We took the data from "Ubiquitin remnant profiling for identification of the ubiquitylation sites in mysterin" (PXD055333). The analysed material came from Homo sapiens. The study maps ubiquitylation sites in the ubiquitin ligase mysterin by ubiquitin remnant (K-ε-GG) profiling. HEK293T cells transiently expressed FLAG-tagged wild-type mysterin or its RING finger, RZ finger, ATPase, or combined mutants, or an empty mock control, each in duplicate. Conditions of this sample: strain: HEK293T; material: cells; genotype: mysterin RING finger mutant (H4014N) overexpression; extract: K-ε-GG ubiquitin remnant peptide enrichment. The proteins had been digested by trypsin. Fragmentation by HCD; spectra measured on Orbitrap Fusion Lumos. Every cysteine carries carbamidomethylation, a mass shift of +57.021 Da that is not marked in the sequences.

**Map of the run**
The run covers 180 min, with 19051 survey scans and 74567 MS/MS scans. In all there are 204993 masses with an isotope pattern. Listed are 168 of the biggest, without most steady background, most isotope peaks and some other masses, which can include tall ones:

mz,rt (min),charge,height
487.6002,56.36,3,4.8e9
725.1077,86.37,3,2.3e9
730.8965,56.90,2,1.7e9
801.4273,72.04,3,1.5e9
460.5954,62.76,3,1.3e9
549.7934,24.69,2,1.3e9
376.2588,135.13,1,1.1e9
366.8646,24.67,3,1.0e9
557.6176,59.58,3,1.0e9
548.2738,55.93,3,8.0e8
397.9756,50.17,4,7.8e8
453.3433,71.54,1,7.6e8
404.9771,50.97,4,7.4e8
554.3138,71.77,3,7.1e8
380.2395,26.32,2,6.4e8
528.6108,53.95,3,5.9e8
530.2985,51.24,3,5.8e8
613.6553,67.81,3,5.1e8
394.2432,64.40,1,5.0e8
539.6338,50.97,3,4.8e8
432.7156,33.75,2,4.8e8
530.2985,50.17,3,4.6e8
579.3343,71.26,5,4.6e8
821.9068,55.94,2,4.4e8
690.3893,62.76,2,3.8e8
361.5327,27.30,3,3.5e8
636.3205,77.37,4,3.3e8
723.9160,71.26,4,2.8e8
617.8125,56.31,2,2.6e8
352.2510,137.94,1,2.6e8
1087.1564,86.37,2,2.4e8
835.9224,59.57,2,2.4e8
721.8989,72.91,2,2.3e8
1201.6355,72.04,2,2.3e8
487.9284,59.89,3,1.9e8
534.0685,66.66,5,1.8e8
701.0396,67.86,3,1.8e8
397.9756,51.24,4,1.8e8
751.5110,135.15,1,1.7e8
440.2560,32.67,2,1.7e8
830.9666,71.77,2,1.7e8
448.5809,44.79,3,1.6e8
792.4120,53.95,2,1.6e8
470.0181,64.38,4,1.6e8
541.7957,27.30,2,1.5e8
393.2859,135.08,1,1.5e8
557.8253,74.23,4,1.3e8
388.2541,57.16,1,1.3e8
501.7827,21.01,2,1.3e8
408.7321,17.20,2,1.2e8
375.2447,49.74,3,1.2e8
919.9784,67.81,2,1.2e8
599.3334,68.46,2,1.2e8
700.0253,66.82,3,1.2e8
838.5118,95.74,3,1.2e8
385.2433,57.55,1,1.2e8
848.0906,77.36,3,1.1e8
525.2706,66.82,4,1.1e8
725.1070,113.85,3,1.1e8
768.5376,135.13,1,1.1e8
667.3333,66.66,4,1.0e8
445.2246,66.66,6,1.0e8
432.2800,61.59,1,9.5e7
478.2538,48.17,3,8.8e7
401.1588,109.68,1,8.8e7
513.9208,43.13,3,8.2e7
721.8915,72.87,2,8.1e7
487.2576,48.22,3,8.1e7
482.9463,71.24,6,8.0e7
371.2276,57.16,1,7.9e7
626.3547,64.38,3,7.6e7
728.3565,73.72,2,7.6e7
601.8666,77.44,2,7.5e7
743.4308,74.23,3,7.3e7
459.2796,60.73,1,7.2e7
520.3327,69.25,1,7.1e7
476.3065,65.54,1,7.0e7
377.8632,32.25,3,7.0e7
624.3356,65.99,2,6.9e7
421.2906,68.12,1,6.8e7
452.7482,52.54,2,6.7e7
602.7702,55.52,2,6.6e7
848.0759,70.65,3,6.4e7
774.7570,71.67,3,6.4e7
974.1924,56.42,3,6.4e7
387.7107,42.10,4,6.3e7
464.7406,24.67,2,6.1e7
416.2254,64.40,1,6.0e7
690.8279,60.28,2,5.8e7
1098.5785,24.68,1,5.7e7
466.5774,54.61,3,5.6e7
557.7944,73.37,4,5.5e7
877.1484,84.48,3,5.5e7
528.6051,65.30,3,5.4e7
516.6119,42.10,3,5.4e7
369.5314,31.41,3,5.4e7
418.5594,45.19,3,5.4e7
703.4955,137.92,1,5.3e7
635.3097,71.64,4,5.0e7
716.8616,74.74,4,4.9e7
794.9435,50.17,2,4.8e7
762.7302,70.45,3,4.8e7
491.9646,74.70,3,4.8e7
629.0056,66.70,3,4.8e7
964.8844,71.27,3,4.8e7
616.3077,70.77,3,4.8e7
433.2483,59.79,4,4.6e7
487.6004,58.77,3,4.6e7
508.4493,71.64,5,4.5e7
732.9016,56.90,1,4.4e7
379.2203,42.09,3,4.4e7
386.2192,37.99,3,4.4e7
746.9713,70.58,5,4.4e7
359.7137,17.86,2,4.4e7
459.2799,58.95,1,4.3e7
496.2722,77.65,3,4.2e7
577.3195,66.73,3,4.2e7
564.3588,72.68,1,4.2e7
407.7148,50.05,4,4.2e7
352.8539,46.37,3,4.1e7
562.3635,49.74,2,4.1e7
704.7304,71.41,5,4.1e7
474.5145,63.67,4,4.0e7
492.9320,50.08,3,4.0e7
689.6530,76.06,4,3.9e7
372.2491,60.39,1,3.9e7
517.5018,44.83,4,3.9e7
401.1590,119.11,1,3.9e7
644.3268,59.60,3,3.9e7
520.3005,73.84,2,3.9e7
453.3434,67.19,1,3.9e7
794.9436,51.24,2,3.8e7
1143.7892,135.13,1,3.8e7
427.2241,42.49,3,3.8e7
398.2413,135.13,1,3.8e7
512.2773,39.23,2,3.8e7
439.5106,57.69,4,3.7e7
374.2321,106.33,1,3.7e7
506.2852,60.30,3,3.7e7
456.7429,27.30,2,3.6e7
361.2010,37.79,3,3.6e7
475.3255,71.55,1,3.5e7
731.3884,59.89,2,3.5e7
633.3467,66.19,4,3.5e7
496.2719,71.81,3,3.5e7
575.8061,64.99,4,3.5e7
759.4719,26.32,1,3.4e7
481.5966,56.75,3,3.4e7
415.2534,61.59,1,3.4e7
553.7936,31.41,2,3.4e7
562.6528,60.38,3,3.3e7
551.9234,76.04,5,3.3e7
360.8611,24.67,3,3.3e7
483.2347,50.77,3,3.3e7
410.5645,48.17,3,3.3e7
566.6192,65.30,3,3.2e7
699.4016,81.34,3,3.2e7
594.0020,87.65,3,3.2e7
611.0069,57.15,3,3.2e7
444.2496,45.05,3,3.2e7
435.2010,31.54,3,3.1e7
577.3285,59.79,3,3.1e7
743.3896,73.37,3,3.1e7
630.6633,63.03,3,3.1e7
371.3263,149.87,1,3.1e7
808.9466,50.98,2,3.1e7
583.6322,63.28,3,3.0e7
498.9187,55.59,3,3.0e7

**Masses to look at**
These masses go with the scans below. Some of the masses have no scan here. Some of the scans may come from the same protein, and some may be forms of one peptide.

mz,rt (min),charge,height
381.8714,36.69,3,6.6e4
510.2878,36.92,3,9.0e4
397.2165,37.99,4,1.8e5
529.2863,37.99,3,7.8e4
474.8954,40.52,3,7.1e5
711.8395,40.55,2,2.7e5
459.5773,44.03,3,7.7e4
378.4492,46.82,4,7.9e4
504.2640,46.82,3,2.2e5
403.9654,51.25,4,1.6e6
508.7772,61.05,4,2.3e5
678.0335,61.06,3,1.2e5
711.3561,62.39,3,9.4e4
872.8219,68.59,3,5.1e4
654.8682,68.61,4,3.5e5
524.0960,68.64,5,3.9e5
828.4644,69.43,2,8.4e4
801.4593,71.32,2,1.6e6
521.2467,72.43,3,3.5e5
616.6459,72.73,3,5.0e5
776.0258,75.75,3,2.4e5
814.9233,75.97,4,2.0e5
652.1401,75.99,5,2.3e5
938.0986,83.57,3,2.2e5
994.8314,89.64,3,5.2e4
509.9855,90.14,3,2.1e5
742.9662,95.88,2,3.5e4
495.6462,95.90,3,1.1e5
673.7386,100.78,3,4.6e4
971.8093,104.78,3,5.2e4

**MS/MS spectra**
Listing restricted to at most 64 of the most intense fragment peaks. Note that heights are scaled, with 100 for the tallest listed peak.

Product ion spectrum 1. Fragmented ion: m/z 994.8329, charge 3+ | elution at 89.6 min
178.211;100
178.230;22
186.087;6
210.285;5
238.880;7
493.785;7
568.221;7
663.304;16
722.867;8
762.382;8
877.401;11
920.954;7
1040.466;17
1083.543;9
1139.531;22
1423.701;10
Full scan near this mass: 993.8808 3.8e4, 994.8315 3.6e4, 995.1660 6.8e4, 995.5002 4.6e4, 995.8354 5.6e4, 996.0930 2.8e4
Peptide call: ANVK[GG]VASTEN[Deamidated]GIIFGNIVYDVSGAASDR
Chance of being right: 80%
Next best: ANVK[GG]VASTENGIIFGN[Deamidated]IVYDVSGAASDR [5%]
Protein: Coatomer subunit beta (COPB1, P53618)
Peak identities, taking the likeliest candidate:
ion	m/z
y7	663.30
y8	762.38
y9	877.40
y10	1040.47
y11	1139.53
y14	1423.70
b2	186.09

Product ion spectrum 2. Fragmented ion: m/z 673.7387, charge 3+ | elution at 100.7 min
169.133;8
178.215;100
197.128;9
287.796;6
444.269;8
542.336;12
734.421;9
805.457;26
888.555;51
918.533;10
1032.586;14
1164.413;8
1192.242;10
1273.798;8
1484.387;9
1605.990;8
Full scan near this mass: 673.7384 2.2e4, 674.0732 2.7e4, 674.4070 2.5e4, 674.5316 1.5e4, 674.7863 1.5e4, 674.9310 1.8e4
Peptide call: EHLGLALALNVPVFVVVTK
Chance of being right: 90%
Protein: GTP-binding protein 1 (GTPBP1, O00178)
Peak identities:
ion	m/z
y8	888.56
b7	734.42
b8	805.46
b10	1032.59
y10-H2O++	542.34
internal VP-CO	169.13
internal VP	197.13

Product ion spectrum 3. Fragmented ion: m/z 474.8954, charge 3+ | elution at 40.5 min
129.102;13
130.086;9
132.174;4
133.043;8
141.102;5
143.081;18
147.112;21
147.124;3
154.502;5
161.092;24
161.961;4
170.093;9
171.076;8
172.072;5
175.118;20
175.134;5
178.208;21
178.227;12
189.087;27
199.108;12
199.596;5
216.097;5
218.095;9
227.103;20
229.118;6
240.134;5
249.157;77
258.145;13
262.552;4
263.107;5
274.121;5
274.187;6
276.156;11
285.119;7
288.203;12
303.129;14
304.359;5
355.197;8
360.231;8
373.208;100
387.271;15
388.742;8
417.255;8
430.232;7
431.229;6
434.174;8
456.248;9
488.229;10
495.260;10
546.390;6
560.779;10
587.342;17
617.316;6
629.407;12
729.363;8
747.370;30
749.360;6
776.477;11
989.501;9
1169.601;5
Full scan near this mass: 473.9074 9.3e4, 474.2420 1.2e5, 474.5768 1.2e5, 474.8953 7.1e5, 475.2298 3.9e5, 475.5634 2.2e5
Peptide call: STNMK[GG]CLTPEK
Chance of being right: 99%
Protein: Coatomer subunit beta (COPB1, P53618)
Peak identities:
ion	m/z
y1	147.11
y2	276.16
y3	373.21
y5	587.34
y6	747.37
y7	989.50
y7++	495.26
y8++	560.78
b2	189.09
b3	303.13
b4	434.17
y1-H2O	129.10
y1-NH3	130.09
y2-H2O	258.15
y3-H2O	355.20
y4-H2O	456.25
y4-NH3++	229.12
y6-H2O	729.36
b2-H2O	171.08
b3-H2O	285.12
a2	161.09
internal TP	199.11
internal TN	216.10
internal PE	227.10
internal CL	274.12
internal NMK[GG]	488.23
imm(C(cam))	133.04

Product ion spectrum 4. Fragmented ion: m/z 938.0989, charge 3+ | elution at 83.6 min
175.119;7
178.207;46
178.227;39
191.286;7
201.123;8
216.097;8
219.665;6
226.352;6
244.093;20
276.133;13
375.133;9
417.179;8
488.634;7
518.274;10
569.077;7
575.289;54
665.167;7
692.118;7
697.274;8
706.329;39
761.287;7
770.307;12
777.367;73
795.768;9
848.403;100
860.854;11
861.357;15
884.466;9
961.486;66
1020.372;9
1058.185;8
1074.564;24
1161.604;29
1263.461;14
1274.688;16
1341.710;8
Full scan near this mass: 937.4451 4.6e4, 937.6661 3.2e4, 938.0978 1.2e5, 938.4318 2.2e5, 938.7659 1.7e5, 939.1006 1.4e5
Peptide call: NEMNCK[GG]EDQFQLSLLAAMGNTQR
Chance of being right: 99%
Protein: Coatomer subunit beta (COPB1, P53618)
Peak identities:
ion	m/z
y1	175.12
y5	575.29
y6	706.33
y7	777.37
y8	848.40
y9	961.49
y10	1074.56
y11	1161.60
y12	1274.69
b2	244.09
b3	375.13
b9	1263.46
b11-NH3++	761.29
b13-H2O++	860.85
a2	216.10
internal LS	201.12
internal QF	276.13
b13-H2O++ iso1	861.36

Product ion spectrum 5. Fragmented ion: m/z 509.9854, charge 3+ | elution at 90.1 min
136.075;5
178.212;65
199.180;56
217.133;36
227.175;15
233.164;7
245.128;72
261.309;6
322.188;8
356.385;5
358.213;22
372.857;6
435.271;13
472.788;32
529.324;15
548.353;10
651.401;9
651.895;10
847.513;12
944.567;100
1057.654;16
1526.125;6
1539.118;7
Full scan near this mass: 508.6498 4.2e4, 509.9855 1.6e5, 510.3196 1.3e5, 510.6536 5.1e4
Peptide call: IIPFLPGK[GG]ILFR
Chance of being right: 99%
Protein: SH3 and PX domain-containing protein 2B (SH3PXD2B, A1X283) (or a close relative)
Peak identities:
ion	m/z
y2	322.19
y3	435.27
y4	548.35
y6	847.51
y7	944.57
y7++	472.79
y8	1057.65
y8++	529.32
b2	227.18
a2	199.18
internal PF-CO	217.13
internal PF	245.13
internal IPF	358.21

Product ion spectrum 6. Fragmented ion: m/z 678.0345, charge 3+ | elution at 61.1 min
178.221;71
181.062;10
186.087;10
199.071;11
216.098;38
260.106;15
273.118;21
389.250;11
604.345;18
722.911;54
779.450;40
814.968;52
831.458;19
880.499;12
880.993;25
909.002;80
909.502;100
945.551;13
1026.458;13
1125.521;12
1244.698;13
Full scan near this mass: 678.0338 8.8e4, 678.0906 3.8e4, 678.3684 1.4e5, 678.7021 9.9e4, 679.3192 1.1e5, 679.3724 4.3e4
Peptide call: SQGMALSLGDKINLSQK[GG]K
Chance of being right: 95%
Protein: Coatomer subunit beta (COPB1, P53618)
Peak identities:
ion	m/z
y2	389.25
y4	604.35
y6	831.46
y10	1244.70
y12++	722.91
y13++	779.45
y14++	814.97
y15++	880.50
y16++	909.00
b2	216.10
b3	273.12
b2-NH3	199.07
internal QG	186.09
internal GMA	260.11
y15++ iso1	880.99
y16++ iso1	909.50

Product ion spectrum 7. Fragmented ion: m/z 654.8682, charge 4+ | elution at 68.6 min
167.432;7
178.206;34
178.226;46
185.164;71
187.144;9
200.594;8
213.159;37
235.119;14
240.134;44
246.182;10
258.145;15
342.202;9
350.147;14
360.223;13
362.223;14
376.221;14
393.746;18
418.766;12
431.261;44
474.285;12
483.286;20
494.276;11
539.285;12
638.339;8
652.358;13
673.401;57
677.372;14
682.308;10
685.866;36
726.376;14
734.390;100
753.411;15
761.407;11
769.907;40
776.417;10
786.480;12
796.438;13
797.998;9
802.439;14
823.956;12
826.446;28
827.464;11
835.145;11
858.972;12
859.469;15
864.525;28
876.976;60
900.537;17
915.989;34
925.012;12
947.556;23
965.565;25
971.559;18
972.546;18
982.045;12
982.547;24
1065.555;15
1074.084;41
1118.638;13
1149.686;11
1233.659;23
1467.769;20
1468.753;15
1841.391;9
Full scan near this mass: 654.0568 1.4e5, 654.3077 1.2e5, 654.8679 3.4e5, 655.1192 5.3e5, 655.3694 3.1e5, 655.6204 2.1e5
Peptide call: LVEKPSPLTLAPHDFANIK[GG]ANVK
Chance of being right: 99%
Protein: Coatomer subunit beta (COPB1, P53618)
Peak identities:
ion	m/z
y2	246.18
y3	360.22
y4	431.26
y5	673.40
y6	786.48
y6++	393.75
y7	900.54
y8	971.56
y9	1118.64
y10	1233.66
y11++	685.87
y12	1467.77
y12++	734.39
y13++	769.91
y14++	826.45
y15++	876.98
y17++	982.05
y19++	1074.08
b2	213.16
b3	342.20
b7++	376.22
b8	864.53
b9	965.57
b9++	483.29
b11	1149.69
b16++	858.97
b17++	915.99
b18++	972.55
y16-NH3++	925.01
y19-NH3++	1065.56
b9-H2O	947.56
b9-H2O++	474.29
a2	185.16
internal PH	235.12
internal EK-H2O	240.13
internal EK	258.15
internal PHD	350.15
b16++ iso1	859.47
y17++ iso1	982.55

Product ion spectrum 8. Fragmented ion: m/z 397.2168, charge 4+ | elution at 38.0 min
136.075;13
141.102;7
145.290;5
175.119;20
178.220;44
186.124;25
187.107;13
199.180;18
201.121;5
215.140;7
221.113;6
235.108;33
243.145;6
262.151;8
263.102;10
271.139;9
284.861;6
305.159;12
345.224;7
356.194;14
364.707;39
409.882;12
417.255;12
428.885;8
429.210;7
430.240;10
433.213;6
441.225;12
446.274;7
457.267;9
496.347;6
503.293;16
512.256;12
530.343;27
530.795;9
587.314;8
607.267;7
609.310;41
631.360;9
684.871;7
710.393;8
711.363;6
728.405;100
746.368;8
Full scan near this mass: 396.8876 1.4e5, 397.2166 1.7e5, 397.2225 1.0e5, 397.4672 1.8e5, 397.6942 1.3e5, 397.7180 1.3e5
Peptide call: LIELK[GG]EHPAHER
Chance of being right: 90%
Protein: Coatomer subunit beta (COPB1, P53618)
Peak identities:
ion	m/z
y1	175.12
y3++	221.11
y4	512.26
y5	609.31
y5++	305.16
y6	746.37
a2	199.18

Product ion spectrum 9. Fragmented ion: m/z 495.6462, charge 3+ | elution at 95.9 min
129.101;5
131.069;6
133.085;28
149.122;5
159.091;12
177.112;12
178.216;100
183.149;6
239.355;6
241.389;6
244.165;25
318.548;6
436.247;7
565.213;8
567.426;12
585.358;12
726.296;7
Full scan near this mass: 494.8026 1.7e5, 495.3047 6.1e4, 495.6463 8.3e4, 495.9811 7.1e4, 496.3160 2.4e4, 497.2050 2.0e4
Peptide call: KLLLVFWEIVPK
Chance of being right: 90%
Protein: Coatomer subunit beta (COPB1, P53618)
Peak identities:
ion	m/z
y2	244.17
y5	585.36
b5	567.43
y1-H2O	129.10
imm(W)	159.09

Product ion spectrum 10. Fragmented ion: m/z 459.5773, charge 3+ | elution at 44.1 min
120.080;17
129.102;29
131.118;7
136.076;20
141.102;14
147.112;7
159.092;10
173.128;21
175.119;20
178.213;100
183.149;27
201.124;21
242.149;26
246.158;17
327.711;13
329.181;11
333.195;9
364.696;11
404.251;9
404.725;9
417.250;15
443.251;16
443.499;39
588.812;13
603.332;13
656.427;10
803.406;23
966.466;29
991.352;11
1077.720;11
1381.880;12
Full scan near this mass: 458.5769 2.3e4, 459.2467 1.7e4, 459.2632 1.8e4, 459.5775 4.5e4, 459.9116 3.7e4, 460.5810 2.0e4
Peptide call: ISPIYGK[GG]EEAR
Chance of being right: 99%
Protein: Fanconi anemia group J protein (BRIP1, Q9BX63)
Peak identities:
ion	m/z
y1	175.12
y2	246.16
y6	803.41
y7	966.47
y9++	588.81
b2	201.12
a2	173.13
imm(Y)	136.08

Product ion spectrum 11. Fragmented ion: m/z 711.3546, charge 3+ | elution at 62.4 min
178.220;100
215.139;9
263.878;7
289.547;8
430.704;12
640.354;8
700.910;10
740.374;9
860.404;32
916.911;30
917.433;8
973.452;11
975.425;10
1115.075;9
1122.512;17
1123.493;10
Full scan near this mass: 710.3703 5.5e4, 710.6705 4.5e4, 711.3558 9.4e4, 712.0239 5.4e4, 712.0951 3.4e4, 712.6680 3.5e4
Peptide call: ELAVK[GG]QVQFDPDSPETSK
Chance of being right: 60%
Protein: Mitogen-activated protein kinase kinase kinase 2 (MAP3K2, Q9Y2U5), if the peptide is right
Peak identities:
ion	m/z
y8	860.40
y8++	430.70
y9	975.43
y10	1122.51
a2	215.14

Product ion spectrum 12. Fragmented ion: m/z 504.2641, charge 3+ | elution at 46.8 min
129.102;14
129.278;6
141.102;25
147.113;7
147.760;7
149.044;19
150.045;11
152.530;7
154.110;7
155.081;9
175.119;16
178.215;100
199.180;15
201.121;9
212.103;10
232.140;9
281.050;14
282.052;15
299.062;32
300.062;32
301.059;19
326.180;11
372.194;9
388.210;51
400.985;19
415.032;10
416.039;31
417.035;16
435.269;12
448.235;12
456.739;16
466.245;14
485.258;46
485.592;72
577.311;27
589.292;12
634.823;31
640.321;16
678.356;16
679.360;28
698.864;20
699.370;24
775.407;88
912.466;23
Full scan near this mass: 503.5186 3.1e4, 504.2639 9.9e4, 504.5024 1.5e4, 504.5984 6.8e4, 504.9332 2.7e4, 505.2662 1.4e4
Peptide call: K[GG]DLQHPNEFIR
Chance of being right: 99%
Protein: Coatomer subunit beta (COPB1, P53618)
Peak identities:
ion	m/z
y1	175.12
y3	435.27
y5	678.36
y6	775.41
y6++	388.21
y7	912.47
y7++	456.74
y9++	577.31
y10++	634.82

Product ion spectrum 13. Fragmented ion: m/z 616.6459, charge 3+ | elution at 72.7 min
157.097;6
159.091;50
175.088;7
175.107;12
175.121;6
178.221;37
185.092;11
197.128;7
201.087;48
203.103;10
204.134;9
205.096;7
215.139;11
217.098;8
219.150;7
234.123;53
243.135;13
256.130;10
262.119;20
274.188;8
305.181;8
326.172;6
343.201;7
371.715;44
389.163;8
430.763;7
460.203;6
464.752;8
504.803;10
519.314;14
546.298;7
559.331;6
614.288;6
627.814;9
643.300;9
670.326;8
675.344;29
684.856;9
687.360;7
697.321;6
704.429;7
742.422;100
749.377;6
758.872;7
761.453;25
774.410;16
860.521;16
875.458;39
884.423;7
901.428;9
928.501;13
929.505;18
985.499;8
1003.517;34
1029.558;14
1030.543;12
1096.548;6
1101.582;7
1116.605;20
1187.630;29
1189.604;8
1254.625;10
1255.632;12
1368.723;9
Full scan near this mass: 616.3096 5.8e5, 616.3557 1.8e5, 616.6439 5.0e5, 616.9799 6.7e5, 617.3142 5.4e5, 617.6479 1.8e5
Peptide call: not identified

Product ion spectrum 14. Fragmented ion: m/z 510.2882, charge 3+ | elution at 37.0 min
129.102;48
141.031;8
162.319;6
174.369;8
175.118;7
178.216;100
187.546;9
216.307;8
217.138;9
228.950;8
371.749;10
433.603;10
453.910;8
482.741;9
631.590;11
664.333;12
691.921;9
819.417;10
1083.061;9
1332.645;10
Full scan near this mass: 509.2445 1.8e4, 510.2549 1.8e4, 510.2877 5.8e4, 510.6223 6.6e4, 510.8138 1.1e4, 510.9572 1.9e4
Peptide call: no reliable match

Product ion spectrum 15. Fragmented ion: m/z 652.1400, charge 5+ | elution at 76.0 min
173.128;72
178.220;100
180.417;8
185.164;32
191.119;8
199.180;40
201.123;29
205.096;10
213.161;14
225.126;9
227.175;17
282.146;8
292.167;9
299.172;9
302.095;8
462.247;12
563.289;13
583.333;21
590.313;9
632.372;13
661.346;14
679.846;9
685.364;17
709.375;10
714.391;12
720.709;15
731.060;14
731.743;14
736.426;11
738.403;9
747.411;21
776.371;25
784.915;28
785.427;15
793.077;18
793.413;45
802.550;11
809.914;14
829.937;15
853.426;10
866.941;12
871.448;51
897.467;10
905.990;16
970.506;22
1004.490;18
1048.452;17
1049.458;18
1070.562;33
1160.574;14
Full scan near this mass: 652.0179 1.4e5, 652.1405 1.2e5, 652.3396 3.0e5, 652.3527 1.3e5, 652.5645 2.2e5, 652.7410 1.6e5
Peptide call: SIFGEDALANVSIEK[GG]PIHQGPDAAVTGHIR
Chance of being right: 60%
Protein: Coatomer subunit beta (COPB1, P53618), if the peptide is right
Peak identities:
ion	m/z
y5	583.33
y5++	292.17
y13++	679.85
y15++	784.92
y16++	905.99
y17++	970.51
y19++	1070.56
b2	201.12
y16-NH3++	897.47
a2	173.13
internal LAN	299.17
internal GED	302.10

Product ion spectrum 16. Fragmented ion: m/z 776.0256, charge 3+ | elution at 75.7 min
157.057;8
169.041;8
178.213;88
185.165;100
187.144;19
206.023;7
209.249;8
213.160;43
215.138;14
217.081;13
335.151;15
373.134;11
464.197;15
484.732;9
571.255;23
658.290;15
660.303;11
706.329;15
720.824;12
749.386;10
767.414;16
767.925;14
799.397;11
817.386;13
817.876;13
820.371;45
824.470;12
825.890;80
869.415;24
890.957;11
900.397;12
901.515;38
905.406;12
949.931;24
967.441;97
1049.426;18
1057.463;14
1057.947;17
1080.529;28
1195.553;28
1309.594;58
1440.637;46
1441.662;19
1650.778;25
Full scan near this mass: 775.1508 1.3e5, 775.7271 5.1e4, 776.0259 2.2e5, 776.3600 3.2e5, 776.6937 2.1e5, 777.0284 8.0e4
Peptide call: VLSECSPLMNDIFNK[GG]ECR
Chance of being right: 99%
Protein: Coatomer subunit beta (COPB1, P53618)
Peak identities:
ion	m/z
y2	335.15
y3	464.20
y4	706.33
y5	820.37
y6	967.44
y7	1080.53
y8	1195.55
y9	1309.59
y10	1440.64
y10++	720.82
y12	1650.78
y12++	825.89
y13++	869.42
y16++	1057.46
b2	213.16
y12-NH3++	817.39
b5-H2O	571.26
b6-H2O	658.29
a2	185.17
internal SE	217.08

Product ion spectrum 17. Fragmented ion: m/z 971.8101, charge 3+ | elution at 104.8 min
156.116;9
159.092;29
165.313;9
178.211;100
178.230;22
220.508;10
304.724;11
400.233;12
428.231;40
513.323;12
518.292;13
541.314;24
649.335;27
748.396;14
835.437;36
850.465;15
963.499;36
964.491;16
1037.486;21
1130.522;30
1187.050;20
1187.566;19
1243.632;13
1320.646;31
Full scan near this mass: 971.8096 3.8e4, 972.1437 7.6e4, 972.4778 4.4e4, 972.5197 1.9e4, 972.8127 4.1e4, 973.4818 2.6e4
Peptide call: GALWILGEYCSTK[GG]EDIQSVMTEIR
Chance of being right: 90%
Protein: Coatomer subunit beta (COPB1, P53618)
Peak identities:
ion	m/z
y4	518.29
y5	649.34
y6	748.40
y7	835.44
y8	963.50
y11	1320.65
y16++	1037.49
y18++	1130.52
y19++	1187.05
b4	428.23
b5	541.31
a4	400.23
a5	513.32
imm(W)	159.09

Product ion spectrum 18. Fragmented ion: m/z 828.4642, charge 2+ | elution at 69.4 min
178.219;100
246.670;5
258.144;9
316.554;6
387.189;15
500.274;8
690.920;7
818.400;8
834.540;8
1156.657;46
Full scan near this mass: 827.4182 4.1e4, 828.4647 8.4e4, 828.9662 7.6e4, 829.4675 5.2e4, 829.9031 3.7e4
Peptide call: SLGEIPIVESEIK[GG]K
Chance of being right: 60%
Protein: Coatomer subunit beta (COPB1, P53618), if the peptide is right
Peak identities:
ion	m/z
y9	1156.66
b3	258.14
b4	387.19
b5	500.27

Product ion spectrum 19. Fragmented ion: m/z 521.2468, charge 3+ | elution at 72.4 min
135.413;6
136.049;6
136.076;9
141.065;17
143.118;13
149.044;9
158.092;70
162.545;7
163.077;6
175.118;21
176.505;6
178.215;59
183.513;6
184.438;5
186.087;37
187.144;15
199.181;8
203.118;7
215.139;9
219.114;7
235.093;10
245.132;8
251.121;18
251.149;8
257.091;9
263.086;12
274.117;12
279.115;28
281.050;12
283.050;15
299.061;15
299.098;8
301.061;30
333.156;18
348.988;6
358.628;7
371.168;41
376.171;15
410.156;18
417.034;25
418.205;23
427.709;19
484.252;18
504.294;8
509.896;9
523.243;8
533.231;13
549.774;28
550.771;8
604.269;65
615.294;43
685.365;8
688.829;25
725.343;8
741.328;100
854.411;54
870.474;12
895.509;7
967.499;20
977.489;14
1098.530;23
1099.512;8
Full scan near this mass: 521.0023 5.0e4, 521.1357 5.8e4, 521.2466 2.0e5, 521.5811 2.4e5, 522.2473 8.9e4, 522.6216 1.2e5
Peptide call: NAFMMLIHADQDR
Chance of being right: 99%
Protein: Coatomer subunit beta (COPB1, P53618)
Peak identities:
ion	m/z
y1	175.12
y3	418.21
y4	533.23
y5	604.27
y6	741.33
y6++	371.17
y7	854.41
y7++	427.71
y8	967.50
y8++	484.25
y9	1098.53
y9++	549.77
y10++	615.29
y11++	688.83
b2	186.09
b3	333.16
a2	158.09
internal AF	219.11
internal ML	245.13
internal FM-CO	251.12
internal IH	251.15
internal FM	279.12
internal MML	376.17
internal FMM	410.16
internal FMML	523.24

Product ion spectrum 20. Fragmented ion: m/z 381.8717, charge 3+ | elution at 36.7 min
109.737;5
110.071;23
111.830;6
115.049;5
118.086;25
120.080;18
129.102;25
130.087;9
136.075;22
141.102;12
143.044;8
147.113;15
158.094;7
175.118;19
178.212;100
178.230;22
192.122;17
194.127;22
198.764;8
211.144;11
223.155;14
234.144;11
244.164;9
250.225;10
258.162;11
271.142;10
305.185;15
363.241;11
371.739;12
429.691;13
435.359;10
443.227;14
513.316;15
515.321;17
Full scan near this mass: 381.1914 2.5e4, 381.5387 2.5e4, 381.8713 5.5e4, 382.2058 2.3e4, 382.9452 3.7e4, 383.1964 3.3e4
Peptide call: K[GG]EAADPLASK
Chance of being right: 99%
Protein: Coatomer subunit beta (COPB1, P53618)
Peak identities:
ion	m/z
y1	147.11
y2	234.14
y3	305.19
y5	515.32
y5++	258.16
b3	443.23
y1-H2O	129.10
y1-NH3	130.09

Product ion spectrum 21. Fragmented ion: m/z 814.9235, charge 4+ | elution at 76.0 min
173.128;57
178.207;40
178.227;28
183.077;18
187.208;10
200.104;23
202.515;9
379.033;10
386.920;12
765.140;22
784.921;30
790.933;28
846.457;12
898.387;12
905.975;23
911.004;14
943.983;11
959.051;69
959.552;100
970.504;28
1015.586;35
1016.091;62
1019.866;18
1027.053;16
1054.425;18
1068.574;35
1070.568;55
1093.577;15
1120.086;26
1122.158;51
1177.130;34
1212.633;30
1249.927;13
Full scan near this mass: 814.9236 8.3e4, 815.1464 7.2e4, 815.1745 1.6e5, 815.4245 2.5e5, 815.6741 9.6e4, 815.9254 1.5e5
Peptide call: SIFGEDALANVSIEK[GG]PIHQGPDAAVTGHIR
Chance of being right: 90%
Protein: Coatomer subunit beta (COPB1, P53618)
Peak identities:
ion	m/z
y11	1093.58
y15++	784.92
y16++	905.98
y17++	970.50
y18++	1027.05
y19++	1070.57
y20++	1120.09
y21++	1177.13
y22++	1212.63
y23+++	846.46
a2	173.13

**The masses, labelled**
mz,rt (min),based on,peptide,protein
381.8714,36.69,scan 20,K[GG]EAADPLASK,COPB1
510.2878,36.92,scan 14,no label,-
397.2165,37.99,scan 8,LIELK[GG]EHPAHER,COPB1
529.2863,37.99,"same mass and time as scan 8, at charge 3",LIELK[GG]EHPAHER,COPB1
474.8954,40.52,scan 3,STNMK[GG]CLTPEK,COPB1
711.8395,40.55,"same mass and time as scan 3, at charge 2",STNMK[GG]CLTPEK,COPB1
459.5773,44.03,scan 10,ISPIYGK[GG]EEAR,BRIP1
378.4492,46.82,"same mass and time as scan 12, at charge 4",K[GG]DLQHPNEFIR,COPB1
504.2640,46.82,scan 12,K[GG]DLQHPNEFIR,COPB1
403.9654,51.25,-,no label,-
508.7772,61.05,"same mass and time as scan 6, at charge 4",SQGMALSLGDKINLSQK[GG]K,COPB1
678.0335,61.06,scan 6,SQGMALSLGDKINLSQK[GG]K,COPB1
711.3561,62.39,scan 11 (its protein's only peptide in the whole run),ELAVK[GG]QVQFDPDSPETSK (uncertain),"MAP3K2, if the peptide is right (rests on one peptide)"
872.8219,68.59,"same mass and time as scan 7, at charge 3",LVEKPSPLTLAPHDFANIK[GG]ANVK,COPB1
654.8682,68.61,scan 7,LVEKPSPLTLAPHDFANIK[GG]ANVK,COPB1
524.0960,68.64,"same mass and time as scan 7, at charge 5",LVEKPSPLTLAPHDFANIK[GG]ANVK,COPB1
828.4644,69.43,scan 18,SLGEIPIVESEIK[GG]K (uncertain),"COPB1, if the peptide is right"
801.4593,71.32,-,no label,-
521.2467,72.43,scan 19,NAFMMLIHADQDR,COPB1
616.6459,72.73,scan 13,no label,-
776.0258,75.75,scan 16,VLSECSPLMNDIFNK[GG]ECR,COPB1
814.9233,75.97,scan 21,SIFGEDALANVSIEK[GG]PIHQGPDAAVTGHIR,COPB1
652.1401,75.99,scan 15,SIFGEDALANVSIEK[GG]PIHQGPDAAVTGHIR (uncertain),"COPB1, if the peptide is right"
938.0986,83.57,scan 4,NEMNCK[GG]EDQFQLSLLAAMGNTQR,COPB1
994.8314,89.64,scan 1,ANVK[GG]VASTEN[Deamidated]GIIFGNIVYDVSGAASDR (uncertain),COPB1
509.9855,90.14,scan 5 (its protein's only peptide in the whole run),IIPFLPGK[GG]ILFR,SH3PXD2B (or a close relative) (rests on one peptide)
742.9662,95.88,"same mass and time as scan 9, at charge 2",KLLLVFWEIVPK,COPB1
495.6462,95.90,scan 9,KLLLVFWEIVPK,COPB1
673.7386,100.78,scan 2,EHLGLALALNVPVFVVVTK,GTPBP1
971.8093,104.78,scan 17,GALWILGEYCSTK[GG]EDIQSVMTEIR,COPB1

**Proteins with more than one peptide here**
- Scans 1, 3, 4, 6, 7, 8, 9, 12, 16, 17, 19, 20 and 21: 13 peptides of Coatomer subunit beta (COPB1, P53618). These scans cover residues 76-87, 107-117, 192-204, 305-316, 457-480, 619-636, 680-712, 768-814, 872-882, 899-928 and 933-950 of its 953 residues. Scans 15 and 18 may belong here too.